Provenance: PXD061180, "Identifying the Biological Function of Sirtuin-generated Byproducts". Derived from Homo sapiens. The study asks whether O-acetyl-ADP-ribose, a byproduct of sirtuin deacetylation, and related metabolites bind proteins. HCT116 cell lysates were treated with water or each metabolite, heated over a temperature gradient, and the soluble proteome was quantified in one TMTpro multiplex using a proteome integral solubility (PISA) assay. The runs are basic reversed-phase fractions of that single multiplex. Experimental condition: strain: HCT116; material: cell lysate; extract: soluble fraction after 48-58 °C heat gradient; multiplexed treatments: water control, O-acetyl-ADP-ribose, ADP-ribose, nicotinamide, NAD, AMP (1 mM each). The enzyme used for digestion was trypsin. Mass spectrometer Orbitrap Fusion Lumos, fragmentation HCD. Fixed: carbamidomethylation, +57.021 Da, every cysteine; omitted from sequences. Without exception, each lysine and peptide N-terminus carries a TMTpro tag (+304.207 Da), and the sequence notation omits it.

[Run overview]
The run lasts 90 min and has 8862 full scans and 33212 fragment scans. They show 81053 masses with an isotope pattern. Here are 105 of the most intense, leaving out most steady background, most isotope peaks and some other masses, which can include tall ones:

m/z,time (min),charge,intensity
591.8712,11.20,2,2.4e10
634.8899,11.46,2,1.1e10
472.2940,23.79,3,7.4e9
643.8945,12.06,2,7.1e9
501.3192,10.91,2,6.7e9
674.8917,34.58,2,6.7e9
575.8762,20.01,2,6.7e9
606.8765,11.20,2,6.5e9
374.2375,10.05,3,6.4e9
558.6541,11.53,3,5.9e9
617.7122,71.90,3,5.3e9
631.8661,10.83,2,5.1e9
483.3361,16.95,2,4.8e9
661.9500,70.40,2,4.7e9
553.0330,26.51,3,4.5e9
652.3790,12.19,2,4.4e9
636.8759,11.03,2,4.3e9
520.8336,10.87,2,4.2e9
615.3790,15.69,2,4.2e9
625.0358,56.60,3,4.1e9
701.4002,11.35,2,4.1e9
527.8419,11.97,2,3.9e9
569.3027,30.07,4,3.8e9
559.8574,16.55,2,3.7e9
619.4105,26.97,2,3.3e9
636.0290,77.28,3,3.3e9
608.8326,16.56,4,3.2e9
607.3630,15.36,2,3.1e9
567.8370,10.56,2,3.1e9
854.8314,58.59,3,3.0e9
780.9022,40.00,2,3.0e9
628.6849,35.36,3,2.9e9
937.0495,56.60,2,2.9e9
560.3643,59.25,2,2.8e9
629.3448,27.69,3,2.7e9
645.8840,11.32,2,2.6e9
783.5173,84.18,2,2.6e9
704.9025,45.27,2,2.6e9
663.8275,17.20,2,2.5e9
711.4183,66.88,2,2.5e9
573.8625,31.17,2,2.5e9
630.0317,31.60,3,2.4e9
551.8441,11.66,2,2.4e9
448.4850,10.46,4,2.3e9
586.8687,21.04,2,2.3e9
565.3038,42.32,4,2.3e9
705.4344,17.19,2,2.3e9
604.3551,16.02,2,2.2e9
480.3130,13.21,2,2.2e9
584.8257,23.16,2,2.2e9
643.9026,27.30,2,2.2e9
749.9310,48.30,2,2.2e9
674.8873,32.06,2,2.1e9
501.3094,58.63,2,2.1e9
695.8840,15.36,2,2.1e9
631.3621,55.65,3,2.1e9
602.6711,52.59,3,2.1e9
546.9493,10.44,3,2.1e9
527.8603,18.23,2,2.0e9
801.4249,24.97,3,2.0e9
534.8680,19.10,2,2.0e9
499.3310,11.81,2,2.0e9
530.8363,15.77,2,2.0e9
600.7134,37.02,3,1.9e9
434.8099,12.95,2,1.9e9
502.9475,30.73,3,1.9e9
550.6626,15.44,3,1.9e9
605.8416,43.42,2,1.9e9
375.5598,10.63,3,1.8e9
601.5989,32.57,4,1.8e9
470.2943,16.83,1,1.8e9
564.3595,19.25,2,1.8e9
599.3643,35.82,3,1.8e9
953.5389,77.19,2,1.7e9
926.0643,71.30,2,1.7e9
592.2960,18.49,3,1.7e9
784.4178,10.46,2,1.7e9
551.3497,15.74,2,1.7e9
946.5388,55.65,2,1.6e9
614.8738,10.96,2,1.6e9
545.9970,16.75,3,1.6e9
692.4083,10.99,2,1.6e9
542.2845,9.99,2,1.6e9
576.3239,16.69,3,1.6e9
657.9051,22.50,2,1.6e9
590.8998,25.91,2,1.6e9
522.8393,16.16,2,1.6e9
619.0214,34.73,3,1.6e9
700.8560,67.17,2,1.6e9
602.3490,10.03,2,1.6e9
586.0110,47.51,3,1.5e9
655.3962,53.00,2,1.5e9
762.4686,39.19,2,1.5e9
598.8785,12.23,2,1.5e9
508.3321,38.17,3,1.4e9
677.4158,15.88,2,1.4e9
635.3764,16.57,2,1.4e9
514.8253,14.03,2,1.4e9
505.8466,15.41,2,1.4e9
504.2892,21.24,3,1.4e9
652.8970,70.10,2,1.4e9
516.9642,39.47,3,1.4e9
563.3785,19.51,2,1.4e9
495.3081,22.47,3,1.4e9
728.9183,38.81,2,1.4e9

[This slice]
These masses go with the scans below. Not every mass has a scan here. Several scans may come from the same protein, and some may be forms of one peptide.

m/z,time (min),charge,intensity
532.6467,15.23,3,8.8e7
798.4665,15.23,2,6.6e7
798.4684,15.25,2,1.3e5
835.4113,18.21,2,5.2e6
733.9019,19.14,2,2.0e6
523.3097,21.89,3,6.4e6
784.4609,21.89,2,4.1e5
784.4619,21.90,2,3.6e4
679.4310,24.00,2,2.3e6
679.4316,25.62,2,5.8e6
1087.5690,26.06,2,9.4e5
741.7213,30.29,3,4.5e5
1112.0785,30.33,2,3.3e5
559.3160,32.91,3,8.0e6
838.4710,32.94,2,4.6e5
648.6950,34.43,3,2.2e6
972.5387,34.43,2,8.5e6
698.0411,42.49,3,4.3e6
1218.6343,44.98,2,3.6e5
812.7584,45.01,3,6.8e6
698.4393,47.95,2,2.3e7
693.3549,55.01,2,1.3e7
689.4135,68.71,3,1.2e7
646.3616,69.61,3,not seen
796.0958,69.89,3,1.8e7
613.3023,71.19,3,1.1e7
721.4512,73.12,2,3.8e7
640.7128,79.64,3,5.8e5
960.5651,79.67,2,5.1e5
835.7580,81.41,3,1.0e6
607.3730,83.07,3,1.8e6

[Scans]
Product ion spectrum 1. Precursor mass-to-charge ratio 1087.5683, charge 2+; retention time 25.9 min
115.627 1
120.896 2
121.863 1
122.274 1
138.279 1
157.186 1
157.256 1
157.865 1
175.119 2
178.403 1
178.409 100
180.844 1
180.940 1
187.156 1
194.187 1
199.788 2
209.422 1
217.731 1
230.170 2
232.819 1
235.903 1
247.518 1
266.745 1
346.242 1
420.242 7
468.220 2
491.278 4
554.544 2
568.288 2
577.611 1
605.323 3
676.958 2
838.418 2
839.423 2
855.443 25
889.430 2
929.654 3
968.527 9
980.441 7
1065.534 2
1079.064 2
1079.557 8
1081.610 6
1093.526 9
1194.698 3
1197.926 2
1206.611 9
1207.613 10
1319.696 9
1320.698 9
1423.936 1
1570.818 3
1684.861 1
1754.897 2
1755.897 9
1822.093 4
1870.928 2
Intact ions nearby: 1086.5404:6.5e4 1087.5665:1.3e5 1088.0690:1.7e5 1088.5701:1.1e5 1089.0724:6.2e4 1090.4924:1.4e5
Proposed sequence: DANSCQIIIPQNQVNR
Confidence: high, 99%
Peak assignments: y1 175.119, b1 420.242, internal PQNQ 468.220, b2 491.278, b3 605.323, y7-NH3 838.418, y7-NH3 isotope 839.423, y7 855.443, y8 968.527, b6 980.441, a7 1065.534, p-NH3++ 1079.064, y9 1081.610, b7 1093.526, y10 1194.698, b8 1206.611, b8 isotope 1207.613, b9 1319.696, b9 isotope 1320.698, y15 1754.897

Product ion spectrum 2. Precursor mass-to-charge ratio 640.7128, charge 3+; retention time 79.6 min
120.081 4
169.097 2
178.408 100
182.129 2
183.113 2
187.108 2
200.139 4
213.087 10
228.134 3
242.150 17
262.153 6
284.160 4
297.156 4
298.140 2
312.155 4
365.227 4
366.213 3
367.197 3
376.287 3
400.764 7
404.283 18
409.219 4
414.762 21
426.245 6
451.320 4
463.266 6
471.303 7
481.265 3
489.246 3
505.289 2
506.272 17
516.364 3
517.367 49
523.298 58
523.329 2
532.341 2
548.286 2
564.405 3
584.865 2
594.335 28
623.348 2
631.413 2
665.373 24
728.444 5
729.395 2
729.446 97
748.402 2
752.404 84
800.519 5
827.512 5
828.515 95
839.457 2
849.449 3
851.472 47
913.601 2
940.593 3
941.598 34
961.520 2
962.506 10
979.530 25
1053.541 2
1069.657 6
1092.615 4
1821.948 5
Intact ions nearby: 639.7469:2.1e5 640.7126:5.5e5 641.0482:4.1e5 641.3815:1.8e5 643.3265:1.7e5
Proposed sequence: VLPDVLQVSAAPPGPR
Confidence: high, 99%
Peak assignments: internal AP 169.097, internal VS 187.108, internal QV-CO 200.139, internal PD 213.087, internal QV 228.134, internal LQ 242.150, y5++ 262.153, internal PDV 312.155, a1 376.287, b1 404.283, y4-NH3 409.219, y4 426.245, y10-H2O++ 481.265, y5-NH3 506.272, b2 517.367, y5 523.298, y6 594.335, y7 665.373, b4 729.446, y8 752.404, a5 800.519, b5 828.515, y9 851.472, a6 913.601, b6 941.598, y10-H2O 961.520, y10-NH3 962.506, y10 979.530, b7 1069.657, y11 1092.615

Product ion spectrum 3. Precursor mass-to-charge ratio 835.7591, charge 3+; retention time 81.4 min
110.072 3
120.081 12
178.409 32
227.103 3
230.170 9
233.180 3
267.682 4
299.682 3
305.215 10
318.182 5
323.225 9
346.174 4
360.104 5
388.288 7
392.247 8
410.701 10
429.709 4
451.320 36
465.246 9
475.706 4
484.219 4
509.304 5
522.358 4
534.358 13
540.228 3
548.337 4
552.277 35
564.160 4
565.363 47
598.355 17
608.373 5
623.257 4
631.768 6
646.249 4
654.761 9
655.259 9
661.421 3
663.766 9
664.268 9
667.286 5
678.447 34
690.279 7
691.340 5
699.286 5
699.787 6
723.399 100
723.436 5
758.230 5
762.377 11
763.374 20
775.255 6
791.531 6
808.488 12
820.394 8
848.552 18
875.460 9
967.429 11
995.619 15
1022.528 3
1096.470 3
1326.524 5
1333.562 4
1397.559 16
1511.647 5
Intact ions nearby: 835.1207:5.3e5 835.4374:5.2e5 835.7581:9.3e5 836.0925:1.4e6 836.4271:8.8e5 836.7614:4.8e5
Proposed sequence: SCPNGM(+15.99)EDDAIFGILNK
Confidence: high, 99%
Peak assignments: Imm-F 120.081, intact tag 305.215, internal IFG 318.182, internal EDD 360.104, b1 392.247, y1 451.320, y2-NH3 548.337, b2 552.277, y2 565.363, y3-NH3 661.421, y3 678.447, b4 763.374, y4 791.531, b5 820.394, y5 848.552, b6 967.429, y6 995.619, b7 1096.470, b9 1326.524, b10-CH4SO 1333.562, b10 1397.559

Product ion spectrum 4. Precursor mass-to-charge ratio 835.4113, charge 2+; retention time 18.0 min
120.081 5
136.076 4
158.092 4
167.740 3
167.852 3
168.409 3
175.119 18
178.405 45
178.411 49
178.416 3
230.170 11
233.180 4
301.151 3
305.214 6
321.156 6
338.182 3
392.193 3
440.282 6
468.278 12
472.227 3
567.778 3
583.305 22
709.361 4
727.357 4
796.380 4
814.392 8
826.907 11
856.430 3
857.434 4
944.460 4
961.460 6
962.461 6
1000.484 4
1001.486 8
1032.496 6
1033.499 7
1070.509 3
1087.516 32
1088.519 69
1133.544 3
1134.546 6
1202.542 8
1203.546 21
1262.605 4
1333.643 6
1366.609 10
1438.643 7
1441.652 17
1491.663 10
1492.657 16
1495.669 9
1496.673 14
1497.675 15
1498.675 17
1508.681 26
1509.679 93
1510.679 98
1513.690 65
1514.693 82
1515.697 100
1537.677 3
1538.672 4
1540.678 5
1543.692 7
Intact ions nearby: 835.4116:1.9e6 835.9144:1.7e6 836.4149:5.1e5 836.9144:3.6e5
Proposed sequence: YDSGSFATQAYR
Confidence: high, 99%
Peak assignments: Imm-F 120.081, Imm-Y 136.076, y1-NH3 158.092, y1 175.119, intact tag 305.214, y2-NH3 321.156, y2 338.182, y3-NH3 392.193, a1 440.282, b1 468.278, b2 583.305, y6 709.361, b4 727.357, b5-H2O 796.380, b5 814.392, y7 856.430, b6 961.460, b6 isotope 962.461, y9 1000.484, b7 1032.496, b7 isotope 1033.499, y10 1087.516, b8 1133.544, y11 1202.542

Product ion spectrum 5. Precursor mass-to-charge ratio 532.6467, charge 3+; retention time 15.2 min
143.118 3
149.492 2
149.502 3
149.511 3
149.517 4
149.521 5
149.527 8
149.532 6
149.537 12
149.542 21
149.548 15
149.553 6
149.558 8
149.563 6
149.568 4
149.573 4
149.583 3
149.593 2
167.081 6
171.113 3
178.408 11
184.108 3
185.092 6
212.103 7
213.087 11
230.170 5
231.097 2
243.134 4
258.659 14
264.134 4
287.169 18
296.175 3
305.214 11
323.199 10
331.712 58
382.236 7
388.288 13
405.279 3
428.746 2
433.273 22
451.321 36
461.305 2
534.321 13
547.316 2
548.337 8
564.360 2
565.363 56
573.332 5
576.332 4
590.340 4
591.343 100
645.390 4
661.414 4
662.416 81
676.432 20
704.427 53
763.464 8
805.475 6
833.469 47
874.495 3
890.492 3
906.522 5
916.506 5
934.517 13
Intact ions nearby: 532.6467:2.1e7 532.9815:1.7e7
Proposed sequence: QTGIETPNK
Confidence: high, 99%
Peak assignments: internal GI-CO 143.118, internal GI 171.113, internal PN-CO 184.108, internal PN 212.103, internal ET-H2O 213.087, internal ET 231.097, internal IE 243.134, intact tag 305.214, y3-NH3++ 323.199, y3++ 331.712, y4++ 382.236, a1 405.279, b1 433.273, y1 451.321, b2 534.321, y2-NH3 548.337, y2 565.363, b3-H2O 573.332, b3 591.343, y3-NH3 645.390, y3 662.416, a4 676.432, b4 704.427, y4 763.464, a5 805.475, b5 833.469, y5-H2O 874.495, a6 906.522, b6-H2O 916.506, b6 934.517

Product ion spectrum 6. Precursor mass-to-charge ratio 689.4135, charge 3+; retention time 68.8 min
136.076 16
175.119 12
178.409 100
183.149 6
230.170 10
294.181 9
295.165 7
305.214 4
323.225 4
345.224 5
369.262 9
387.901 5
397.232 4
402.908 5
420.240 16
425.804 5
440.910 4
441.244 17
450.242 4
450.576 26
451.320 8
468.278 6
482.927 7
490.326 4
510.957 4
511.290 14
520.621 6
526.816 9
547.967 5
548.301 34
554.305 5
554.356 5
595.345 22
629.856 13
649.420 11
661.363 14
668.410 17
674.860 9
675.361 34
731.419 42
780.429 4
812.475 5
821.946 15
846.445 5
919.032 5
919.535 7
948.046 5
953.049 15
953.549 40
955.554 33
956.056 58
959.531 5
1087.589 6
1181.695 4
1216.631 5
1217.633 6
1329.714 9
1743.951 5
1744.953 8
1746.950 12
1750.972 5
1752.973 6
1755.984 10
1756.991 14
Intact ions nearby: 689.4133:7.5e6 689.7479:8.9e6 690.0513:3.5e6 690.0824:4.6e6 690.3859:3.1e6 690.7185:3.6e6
Proposed sequence: KLEQLDWTVGLR
Confidence: high, 99%
Peak assignments: y1 175.119, intact tag 305.214, y3 345.224, b1++ 369.262, b2++ 425.804, b3++ 490.326, b4++ 554.356, b6++ 668.410, y6 731.419, y7 846.445, y8 959.531, y9 1087.589, y10 1216.631, y10 isotope 1217.633, y11 1329.714

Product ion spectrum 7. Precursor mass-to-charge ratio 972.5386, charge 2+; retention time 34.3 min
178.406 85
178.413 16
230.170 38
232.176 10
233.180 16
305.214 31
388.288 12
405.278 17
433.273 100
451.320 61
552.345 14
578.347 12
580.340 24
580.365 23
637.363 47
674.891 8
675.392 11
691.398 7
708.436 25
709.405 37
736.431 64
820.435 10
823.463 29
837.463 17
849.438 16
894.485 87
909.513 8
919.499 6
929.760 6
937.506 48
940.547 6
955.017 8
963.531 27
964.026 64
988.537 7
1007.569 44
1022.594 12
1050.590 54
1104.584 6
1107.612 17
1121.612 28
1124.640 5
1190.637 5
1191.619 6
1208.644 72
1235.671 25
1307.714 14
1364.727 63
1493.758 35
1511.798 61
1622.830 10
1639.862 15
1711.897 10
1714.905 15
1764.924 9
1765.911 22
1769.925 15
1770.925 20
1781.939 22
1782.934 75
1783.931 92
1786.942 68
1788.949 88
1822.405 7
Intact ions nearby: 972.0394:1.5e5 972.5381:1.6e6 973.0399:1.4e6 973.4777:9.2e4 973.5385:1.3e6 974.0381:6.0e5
Proposed sequence: QFGVSNLGQEEK
Confidence: high, 99%
Peak assignments: intact tag 305.214, a1 405.278, b1 433.273, y1 451.320, a2 552.345, b2 580.340, y2 580.365, b3 637.363, y3-H2O 691.398, a4 708.436, y3 709.405, b4 736.431, y4-NH3 820.435, b5 823.463, y4 837.463, y5 894.485, a6 909.513, b6-H2O 919.499, b6 937.506, p-H2O++ 963.531, p-NH3++ 964.026, y6 1007.569, a7 1022.594, b7 1050.590, y7-NH3 1104.584, b8 1107.612, y7 1121.612, y8-H2O 1190.637, y8-NH3 1191.619, y8 1208.644, b9 1235.671, y9 1307.714, b11 1493.758, y11 1511.798

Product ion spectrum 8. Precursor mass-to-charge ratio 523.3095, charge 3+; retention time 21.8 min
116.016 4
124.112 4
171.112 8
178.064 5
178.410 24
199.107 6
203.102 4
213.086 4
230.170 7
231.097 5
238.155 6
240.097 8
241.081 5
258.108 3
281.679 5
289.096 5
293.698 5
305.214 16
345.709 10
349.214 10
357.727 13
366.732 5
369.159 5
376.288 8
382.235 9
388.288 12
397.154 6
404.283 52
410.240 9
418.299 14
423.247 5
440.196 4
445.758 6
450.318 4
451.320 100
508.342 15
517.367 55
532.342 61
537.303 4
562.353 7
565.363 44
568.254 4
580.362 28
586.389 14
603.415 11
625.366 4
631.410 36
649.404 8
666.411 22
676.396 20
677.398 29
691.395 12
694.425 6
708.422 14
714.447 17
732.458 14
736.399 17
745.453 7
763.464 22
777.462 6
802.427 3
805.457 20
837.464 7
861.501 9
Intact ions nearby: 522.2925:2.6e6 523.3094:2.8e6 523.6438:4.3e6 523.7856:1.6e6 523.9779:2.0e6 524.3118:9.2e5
Proposed sequence: VLCQPTGGK
Confidence: high, 99%
Peak assignments: internal PT-CO 171.112, internal PT 199.107, internal CQ 289.096, intact tag 305.214, a1 376.288, y5++ 382.235, b1 404.283, y1 451.320, y2 508.342, b2 517.367, y3 565.363, a3 649.404, y4 666.411, b3 677.398, y5-H2O 745.453, y5 763.464, a4 777.462, b4 805.457

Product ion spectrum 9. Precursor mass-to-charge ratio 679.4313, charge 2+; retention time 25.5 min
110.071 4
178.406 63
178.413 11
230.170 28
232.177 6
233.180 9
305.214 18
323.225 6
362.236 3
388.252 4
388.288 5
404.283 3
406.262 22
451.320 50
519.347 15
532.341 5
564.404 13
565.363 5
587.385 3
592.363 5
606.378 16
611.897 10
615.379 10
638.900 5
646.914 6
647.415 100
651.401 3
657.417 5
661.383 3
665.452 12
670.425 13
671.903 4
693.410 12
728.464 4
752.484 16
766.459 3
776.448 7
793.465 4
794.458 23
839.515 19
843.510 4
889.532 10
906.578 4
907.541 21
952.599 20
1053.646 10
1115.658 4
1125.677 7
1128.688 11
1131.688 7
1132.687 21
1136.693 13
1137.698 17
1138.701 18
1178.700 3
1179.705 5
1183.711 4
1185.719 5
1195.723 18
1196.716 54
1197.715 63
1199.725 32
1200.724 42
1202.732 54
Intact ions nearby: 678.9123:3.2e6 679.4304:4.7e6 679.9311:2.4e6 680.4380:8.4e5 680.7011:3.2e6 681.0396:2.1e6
Proposed sequence: TITSSLK
Confidence: low, 50%
Runners-up: TISTSLK - very low, 20%
Two adjacent residues could be the other way round.
Peak assignments, taking the likeliest candidate: intact tag 305.214, b1 406.262, y1 451.320, b2 519.347, y2 564.404, p-H2O++ 670.425, a5 766.459, b5-H2O 776.448, b5 794.458, y5 839.515, b6-H2O 889.532, b6 907.541, y6 952.599

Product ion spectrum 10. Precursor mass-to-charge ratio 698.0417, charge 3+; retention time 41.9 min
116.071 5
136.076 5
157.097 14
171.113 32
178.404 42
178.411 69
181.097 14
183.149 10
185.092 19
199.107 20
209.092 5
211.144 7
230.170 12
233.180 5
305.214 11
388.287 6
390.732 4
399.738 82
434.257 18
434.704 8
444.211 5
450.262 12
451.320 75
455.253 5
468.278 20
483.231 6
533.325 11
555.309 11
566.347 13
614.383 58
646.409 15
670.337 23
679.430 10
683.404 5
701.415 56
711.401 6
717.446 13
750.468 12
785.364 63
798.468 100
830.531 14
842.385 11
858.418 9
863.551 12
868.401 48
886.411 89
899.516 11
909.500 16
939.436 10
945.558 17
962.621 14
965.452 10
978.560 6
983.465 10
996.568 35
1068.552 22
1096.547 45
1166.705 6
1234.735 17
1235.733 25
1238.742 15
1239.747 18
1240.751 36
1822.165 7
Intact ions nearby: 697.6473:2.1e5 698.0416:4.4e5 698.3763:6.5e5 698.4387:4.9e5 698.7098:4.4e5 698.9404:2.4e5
Proposed sequence: YSDDTPLPTPSYK
Confidence: high, 99%
Peak assignments: Imm-Y 136.076, internal PS-CO 157.097, internal TP-CO 171.113, internal TP-H2O 181.097, internal PL-CO 183.149, internal PS 185.092, internal TP 199.107, internal PL 211.144, intact tag 305.214, y4-H2O++ 390.732, y4++ 399.738, y5++ 450.262, y1 451.320, b1 468.278, b2 555.309, y2 614.383, b3 670.337, y3-H2O 683.404, y3 701.415, b4 785.364, y4 798.468, a5 858.418, b5-H2O 868.401, b5 886.411, y5 899.516, b6-H2O 965.452, y6-H2O 978.560, b6 983.465, y6 996.568, a7 1068.552, b7 1096.547
Further peaks fit a co-eluting peptide: EVLAIDK (2+), giving b2 533.325, y2 566.347, b3 646.409, y3 679.430, b4 717.446, y4 750.468, b5 830.531, y5 863.551, b6 945.558, y6 962.621

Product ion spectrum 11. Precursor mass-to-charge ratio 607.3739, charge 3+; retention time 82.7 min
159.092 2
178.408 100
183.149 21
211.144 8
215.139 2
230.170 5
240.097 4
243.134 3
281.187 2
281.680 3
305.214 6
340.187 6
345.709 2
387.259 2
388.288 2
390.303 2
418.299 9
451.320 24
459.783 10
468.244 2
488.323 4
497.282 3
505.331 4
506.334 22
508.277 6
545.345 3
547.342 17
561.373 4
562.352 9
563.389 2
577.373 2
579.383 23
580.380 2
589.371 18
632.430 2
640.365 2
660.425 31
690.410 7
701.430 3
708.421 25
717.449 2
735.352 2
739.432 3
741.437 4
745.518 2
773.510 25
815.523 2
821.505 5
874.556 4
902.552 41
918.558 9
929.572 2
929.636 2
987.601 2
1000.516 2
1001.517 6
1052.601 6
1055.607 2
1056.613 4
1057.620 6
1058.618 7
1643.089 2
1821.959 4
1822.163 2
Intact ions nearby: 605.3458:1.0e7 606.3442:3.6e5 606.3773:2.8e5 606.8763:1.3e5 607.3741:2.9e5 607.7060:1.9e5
Proposed sequence: LELLEPIEQK
Confidence: high, 99%
Peak assignments: internal PI-CO 183.149, internal PI 211.144, internal EL-CO 215.139, internal EL 243.134, y2-NH3++ 281.680, intact tag 305.214, internal LEP 340.187, y3-H2O++ 345.709, a1 390.303, b1 418.299, y1 451.320, y5++ 459.783, internal PIEQ 468.244, b2 547.342, y2-NH3 562.352, y2 579.383, a3 632.430, b3 660.425, y3-H2O 690.410, y3 708.421, a4 745.518, b4 773.510, y4 821.505, a5 874.556, b5 902.552, y5 918.558

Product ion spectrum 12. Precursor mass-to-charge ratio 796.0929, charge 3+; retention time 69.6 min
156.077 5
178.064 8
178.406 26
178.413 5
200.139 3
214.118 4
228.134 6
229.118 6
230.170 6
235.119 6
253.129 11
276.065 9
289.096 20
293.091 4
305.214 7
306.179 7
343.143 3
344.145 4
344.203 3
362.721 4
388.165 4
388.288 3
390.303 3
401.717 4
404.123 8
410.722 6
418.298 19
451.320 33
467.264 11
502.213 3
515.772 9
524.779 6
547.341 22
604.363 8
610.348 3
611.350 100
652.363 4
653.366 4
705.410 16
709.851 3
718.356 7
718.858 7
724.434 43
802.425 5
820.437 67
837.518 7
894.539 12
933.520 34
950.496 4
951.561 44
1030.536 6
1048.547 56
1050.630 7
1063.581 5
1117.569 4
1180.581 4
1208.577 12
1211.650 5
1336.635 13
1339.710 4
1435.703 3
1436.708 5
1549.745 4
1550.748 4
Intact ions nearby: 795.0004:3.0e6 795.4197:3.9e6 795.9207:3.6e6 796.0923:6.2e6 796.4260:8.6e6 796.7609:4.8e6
Proposed sequence: LEGTDLDCQVGGLICK
Confidence: high, 99%
Peak assignments: internal QV-CO 200.139, internal VGG 214.118, internal QV 228.134, internal DL 229.118, internal DC 276.065, internal CQ 289.096, intact tag 305.214, y2++ 306.179, internal DLD 344.145, y3++ 362.721, internal CQV 388.165, a1 390.303, internal DCQ 404.123, b1 418.298, y1 451.320, b2 547.341, b3 604.363, y2 611.350, b4 705.410, y10-NH3++ 718.858, y3 724.434, b5-H2O 802.425, b5 820.437, y4 837.518, y5 894.539, b6 933.520, y6 951.561, b7-H2O 1030.536, b7 1048.547, y7 1050.630, a8 1180.581, b8 1208.577, b9 1336.635, b10 1435.703, y10-NH3 1436.708, b12 1549.745, b12 isotope 1550.748

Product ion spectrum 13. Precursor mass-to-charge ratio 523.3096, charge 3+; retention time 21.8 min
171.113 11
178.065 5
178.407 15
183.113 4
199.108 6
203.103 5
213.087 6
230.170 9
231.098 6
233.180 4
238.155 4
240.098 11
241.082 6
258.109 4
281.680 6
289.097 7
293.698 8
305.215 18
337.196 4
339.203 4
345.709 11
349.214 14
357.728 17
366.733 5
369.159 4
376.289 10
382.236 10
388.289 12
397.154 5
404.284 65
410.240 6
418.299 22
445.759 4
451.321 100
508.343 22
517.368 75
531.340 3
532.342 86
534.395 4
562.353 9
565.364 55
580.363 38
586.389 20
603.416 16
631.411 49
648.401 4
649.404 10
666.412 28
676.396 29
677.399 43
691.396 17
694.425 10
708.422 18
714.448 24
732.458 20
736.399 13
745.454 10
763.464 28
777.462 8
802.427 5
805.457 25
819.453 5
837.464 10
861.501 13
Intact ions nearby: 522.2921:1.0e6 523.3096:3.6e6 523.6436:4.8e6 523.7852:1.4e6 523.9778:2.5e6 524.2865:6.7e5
Same precursor as scan 8 and at about the same time. The peaks in common include scan 8's b3, b4, y1, y2, y3, y4, y5 and y5++.
Proposed sequence: VLCQPTGGK
Confidence: high, 99%
Peak assignments: internal PT-CO 171.113, internal PT 199.108, internal CQ 289.097, intact tag 305.215, a1 376.289, y5++ 382.236, b1 404.284, y1 451.321, y2 508.343, b2 517.368, y3 565.364, y4-H2O 648.401, a3 649.404, y4 666.412, b3 677.399, y5-H2O 745.454, y5 763.464, a4 777.462, b4 805.457

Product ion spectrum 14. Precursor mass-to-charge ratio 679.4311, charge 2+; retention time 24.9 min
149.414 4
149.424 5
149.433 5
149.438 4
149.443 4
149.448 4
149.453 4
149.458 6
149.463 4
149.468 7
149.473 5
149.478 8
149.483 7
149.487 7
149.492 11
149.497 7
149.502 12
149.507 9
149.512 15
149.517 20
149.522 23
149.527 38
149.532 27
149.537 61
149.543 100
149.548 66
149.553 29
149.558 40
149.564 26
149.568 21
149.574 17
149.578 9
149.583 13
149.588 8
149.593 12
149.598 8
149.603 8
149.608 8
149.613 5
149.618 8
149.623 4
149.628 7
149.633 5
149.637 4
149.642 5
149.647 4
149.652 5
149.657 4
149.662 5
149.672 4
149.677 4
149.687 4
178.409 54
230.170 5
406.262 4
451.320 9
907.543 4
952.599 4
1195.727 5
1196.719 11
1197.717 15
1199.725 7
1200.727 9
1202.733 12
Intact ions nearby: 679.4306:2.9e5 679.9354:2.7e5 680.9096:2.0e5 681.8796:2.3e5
Proposed sequence: TITSSLK
Confidence: very low, 35%
Peak assignments: b1 406.262, y1 451.320, b6 907.543, y6 952.599

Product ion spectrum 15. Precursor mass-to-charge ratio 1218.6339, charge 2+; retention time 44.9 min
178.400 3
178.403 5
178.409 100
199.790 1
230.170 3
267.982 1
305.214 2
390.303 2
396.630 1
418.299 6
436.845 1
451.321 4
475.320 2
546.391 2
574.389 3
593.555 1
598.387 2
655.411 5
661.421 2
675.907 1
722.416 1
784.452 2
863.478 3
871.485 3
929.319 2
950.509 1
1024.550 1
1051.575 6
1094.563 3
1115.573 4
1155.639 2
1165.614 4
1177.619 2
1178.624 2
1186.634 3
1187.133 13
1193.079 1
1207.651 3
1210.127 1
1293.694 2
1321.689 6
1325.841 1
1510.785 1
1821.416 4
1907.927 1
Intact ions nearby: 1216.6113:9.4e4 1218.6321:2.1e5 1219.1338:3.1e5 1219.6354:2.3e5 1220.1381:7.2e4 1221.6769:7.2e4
Proposed sequence: IGVSSDSGSINPM(+15.99)SEGFK
Confidence: high, 99%
Peak assignments: intact tag 305.214, a1 390.303, b1 418.299, y1 451.321, b2 475.320, a3 546.391, b3 574.389, y2 598.387, y3 655.411, b4 661.421, y4 784.452, b6 863.478, y5 871.485, b7 950.509, y7-CH4SO 1051.575, b9 1094.563, y7 1115.573, y8-CH4SO 1165.614, p-CH4SO++ 1186.634, b10 1207.651, p-NH3++ 1210.127, a11 1293.694, b11 1321.689

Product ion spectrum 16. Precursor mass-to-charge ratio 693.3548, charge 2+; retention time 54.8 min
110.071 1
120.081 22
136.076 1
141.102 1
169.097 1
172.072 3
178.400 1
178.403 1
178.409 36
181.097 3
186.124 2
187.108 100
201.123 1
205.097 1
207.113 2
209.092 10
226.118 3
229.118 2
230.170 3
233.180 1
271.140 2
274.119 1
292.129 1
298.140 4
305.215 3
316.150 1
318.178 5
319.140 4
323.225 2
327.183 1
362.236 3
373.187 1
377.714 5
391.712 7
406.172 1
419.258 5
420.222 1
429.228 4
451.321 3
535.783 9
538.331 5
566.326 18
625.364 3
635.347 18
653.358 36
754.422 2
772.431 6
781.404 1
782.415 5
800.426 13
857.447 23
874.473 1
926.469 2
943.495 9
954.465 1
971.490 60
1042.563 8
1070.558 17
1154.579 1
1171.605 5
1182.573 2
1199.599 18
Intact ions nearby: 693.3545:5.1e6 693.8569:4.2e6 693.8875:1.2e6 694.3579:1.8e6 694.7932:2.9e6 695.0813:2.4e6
Proposed sequence: GGFSFGNVEPA
Confidence: high, 99%
Peak assignments: Imm-F 120.081, y2-H2O 169.097, internal GN 172.072, y2 187.108, internal VE-CO 201.123, internal GF 205.097, internal VE 229.118, internal GNV 271.140, internal GFS-H2O 274.119, internal GFS 292.129, y3-H2O 298.140, intact tag 305.215, y3 316.150, internal FGN 319.140, b1 362.236, internal SFGN 406.172, b2 419.258, a3 538.331, b3 566.326, a4 625.364, b4-H2O 635.347, b4 653.358, a5 772.431, b5-H2O 782.415, b5 800.426, b6 857.447, a7 943.495, b7-NH3 954.465, b7 971.490, a8 1042.563, b8 1070.558, a9 1171.605, b9-NH3 1182.573, b9 1199.599

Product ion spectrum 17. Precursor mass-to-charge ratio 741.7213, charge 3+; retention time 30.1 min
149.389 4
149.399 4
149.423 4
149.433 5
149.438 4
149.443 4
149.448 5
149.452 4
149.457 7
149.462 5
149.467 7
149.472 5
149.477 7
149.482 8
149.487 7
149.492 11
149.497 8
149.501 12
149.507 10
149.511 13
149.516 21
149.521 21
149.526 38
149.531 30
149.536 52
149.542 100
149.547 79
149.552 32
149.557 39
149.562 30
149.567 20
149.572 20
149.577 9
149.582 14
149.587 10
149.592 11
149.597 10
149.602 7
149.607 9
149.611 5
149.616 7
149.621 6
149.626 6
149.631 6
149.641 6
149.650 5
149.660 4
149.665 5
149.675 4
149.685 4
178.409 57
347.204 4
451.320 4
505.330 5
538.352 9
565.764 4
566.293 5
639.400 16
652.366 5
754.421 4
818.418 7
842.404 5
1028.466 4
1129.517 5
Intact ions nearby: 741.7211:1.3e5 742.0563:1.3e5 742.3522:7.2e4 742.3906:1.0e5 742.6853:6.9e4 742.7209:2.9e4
Proposed sequence: SIM(+15.99)M(+15.99)SQDLENVTSK
Confidence: fairly high, 90%
Peak assignments: y1 451.320, b2 505.330, y2 538.352, y3 639.400, b3 652.366, b7 1129.517

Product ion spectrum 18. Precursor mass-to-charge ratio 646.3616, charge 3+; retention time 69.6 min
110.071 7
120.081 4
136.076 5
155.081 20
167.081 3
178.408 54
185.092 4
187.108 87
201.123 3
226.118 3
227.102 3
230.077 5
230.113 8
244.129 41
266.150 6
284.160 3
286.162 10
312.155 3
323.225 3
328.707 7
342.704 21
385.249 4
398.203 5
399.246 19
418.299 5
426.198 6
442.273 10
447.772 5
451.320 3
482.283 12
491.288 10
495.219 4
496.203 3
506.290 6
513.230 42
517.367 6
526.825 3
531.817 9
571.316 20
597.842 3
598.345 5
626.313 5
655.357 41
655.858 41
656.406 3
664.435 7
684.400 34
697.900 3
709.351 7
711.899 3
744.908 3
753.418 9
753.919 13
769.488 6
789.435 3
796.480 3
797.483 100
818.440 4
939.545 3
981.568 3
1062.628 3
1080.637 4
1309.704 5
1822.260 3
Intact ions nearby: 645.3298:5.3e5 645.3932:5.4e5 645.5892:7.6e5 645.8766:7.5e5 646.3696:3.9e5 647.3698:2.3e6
Proposed sequence: HELLPSVNDITAVGPA
Confidence: high, 99%
Peak assignments: Imm-H 110.071, internal GP 155.081, internal PS-H2O 167.081, internal PS 185.092, y2 187.108, y3-H2O 226.118, internal ND 230.077, y3 244.129, internal PSV-H2O 266.150, internal PSV 284.160, b2++ 286.162, b3++ 342.704, internal PSVN 398.203, b4++ 399.246, b1 442.273, b5++ 447.772, b6-H2O++ 482.283, b6++ 491.288, internal PSVND 513.230, b7-H2O++ 531.817, b2 571.316, b8++ 597.842, internal PSVNDI 626.313, b9++ 655.357, b9++ isotope 655.858, a3 656.406, b3 684.400, b10++ 711.899, b11-H2O++ 753.418, b11-H2O++ isotope 753.919, a4 769.488, b12-NH3++ 789.435, b4 797.483, b6 981.568, b7-H2O 1062.628, b7 1080.637, b9 1309.704

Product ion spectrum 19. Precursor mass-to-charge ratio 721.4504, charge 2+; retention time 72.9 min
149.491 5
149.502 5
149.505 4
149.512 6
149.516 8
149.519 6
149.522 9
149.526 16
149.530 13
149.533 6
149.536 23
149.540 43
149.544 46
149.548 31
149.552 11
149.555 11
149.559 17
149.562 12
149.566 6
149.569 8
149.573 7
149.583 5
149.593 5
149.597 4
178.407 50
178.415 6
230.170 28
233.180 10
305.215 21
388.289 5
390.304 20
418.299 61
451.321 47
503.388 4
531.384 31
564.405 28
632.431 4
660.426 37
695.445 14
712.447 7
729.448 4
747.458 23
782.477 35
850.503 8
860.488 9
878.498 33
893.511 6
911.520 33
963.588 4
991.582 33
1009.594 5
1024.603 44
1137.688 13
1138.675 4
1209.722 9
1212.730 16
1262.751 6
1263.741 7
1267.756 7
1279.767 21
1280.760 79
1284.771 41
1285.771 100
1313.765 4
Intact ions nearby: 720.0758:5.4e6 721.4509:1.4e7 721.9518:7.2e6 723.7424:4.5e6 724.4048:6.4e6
Proposed sequence: LLESMLK
Confidence: medium, 70%
Peak assignments: intact tag 305.215, a1 390.304, b1 418.299, y1 451.321, a2 503.388, b2 531.384, y2 564.405, a3 632.431, b3 660.426, y3 695.445, p-H2O++ 712.447, b4-H2O 729.448, b4 747.458, y4 782.477, a5 850.503, b5-H2O 860.488, b5 878.498, y5-H2O 893.511, y5 911.520, a6 963.588, b6 991.582, y6 1024.603

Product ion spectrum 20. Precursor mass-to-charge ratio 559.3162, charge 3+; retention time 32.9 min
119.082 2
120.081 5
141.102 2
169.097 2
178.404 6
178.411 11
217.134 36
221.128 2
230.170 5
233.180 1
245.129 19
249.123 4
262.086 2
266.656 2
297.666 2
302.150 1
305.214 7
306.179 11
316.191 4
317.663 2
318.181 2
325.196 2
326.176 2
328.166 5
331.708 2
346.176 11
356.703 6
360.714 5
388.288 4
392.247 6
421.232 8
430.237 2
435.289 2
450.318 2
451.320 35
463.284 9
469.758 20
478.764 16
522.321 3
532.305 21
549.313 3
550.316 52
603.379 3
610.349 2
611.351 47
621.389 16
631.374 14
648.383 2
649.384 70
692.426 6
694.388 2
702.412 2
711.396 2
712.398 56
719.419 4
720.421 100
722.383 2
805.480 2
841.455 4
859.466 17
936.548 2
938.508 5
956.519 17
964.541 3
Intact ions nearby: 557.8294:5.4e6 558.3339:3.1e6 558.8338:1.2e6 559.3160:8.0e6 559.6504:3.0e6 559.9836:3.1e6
Proposed sequence: SASVAPFTCK
Confidence: high, 99%
Peak assignments: Imm-F 120.081, internal AP-CO 141.102, internal AP 169.097, internal PF-CO 217.134, internal FT-CO 221.128, internal PF 245.129, internal FT 249.123, internal TC 262.086, y2-NH3++ 297.666, intact tag 305.214, y2++ 306.179, internal PFT-H2O 328.166, internal PFT 346.176, y3++ 356.703, b1 392.247, y4-H2O++ 421.232, y4++ 430.237, a2 435.289, y1 451.320, b2 463.284, y5-H2O++ 469.758, y5++ 478.764, a3 522.321, b3-H2O 532.305, b3 550.316, y2 611.351, a4 621.389, b4-H2O 631.374, b4 649.384, a5 692.426, y3-H2O 694.388, b5-H2O 702.412, y3 712.398, b5 720.421, y4-H2O 841.455, y4 859.466, a7 936.548, y5-H2O 938.508, y5 956.519, b7 964.541

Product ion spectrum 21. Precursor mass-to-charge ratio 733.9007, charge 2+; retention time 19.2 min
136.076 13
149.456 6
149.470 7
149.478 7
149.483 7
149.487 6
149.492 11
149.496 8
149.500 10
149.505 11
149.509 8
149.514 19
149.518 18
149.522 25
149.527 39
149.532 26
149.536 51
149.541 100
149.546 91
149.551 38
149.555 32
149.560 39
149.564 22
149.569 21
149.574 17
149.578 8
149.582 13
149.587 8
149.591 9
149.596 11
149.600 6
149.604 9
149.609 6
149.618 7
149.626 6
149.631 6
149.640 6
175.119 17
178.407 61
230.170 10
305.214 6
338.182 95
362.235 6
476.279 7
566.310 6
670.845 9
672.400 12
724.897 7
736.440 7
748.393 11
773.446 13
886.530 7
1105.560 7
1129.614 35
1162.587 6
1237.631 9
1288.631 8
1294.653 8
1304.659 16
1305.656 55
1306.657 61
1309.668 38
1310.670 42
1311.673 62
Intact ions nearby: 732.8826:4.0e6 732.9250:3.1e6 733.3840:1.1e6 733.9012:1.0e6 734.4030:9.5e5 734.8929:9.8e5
Proposed sequence: GGGPVTLQDYR
Confidence: high, 99%
Peak assignments: Imm-Y 136.076, y1 175.119, intact tag 305.214, y2 338.182, b1 362.235, b3 476.279, b5 672.400, p-H2O++ 724.897, b6 773.446, b7 886.530, y10 1105.560, b9 1129.614

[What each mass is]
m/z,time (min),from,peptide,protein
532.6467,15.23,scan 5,QTGIETPNK,NUP153
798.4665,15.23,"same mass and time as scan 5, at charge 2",QTGIETPNK,NUP153
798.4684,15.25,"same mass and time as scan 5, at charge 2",QTGIETPNK,NUP153
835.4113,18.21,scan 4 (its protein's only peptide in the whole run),YDSGSFATQAYR,KIAA1191 (rests on one peptide)
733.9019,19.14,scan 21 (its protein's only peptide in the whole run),GGGPVTLQDYR,ZFYVE19 (rests on one peptide)
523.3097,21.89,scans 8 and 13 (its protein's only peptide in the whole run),VLCQPTGGK,RPS27 (or a close relative) (rests on one peptide)
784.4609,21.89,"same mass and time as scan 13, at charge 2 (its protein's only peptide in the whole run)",VLCQPTGGK,RPS27 (or a close relative) (rests on one peptide)
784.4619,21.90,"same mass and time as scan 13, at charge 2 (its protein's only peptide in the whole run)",VLCQPTGGK,RPS27 (or a close relative) (rests on one peptide)
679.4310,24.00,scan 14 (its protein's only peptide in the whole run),TITSSLK (only a guess),"OPHN1, if the peptide is right (rests on one peptide)"
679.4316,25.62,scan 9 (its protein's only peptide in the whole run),TITSSLK (uncertain),"OPHN1, if the peptide is right (rests on one peptide)"
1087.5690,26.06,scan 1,DANSCQIIIPQNQVNR,GDI2 (or a close relative)
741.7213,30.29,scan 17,SIM(+15.99)M(+15.99)SQDLENVTSK,SSH1
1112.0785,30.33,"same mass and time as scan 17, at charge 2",SIM(+15.99)M(+15.99)SQDLENVTSK,SSH1
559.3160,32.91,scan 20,SASVAPFTCK,NUP153
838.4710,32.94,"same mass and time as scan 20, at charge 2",SASVAPFTCK,NUP153
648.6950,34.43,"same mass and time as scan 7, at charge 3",QFGVSNLGQEEK,NUP153
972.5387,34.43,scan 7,QFGVSNLGQEEK,NUP153
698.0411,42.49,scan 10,YSDDTPLPTPSYK,DHX38
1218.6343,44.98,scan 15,IGVSSDSGSINPM(+15.99)SEGFK,NUP153
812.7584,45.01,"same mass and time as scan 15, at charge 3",IGVSSDSGSINPM(+15.99)SEGFK,NUP153
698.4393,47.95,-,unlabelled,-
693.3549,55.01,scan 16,GGFSFGNVEPA,NUP153
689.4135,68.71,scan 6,KLEQLDWTVGLR,GEMIN4
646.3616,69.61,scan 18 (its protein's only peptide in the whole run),HELLPSVNDITAVGPA,PON2 (rests on one peptide)
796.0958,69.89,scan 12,LEGTDLDCQVGGLICK,DHX38
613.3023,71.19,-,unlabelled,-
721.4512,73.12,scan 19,LLESMLK (uncertain),-
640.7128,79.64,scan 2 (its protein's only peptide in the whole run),VLPDVLQVSAAPPGPR,IGSF8 (rests on one peptide)
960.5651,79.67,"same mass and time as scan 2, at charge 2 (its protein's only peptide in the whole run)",VLPDVLQVSAAPPGPR,IGSF8 (rests on one peptide)
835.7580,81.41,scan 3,SCPNGM(+15.99)EDDAIFGILNK,SSH1
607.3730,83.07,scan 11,LELLEPIEQK,GDI2

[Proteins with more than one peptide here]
- Scans 1 and 11: 2 peptides of Rab GDP dissociation inhibitor beta (GDI2, P50395). These scans cover residues 313-328 and 370-379 of its 445 residues. 1 of the peptides could also come from a close relative.
- Scans 3 and 17: 2 peptides of Protein phosphatase Slingshot homolog 1 (SSH1, Q8WYL5). These scans cover residues 261-274 and 625-641 of its 1049 residues.
- Scans 5, 7, 15, 16 and 20: 5 peptides of Nuclear pore complex protein Nup153 (NUP153, P49790). These scans cover residues 694-702, 934-951, 999-1010, 1057-1066 and 1080-1090 of its 1475 residues.
- Scans 10 and 12: 2 peptides of Pre-mRNA-splicing factor ATP-dependent RNA helicase PRP16 (DHX38, Q92620). These scans cover residues 13-28 and 261-273 of its 1227 residues.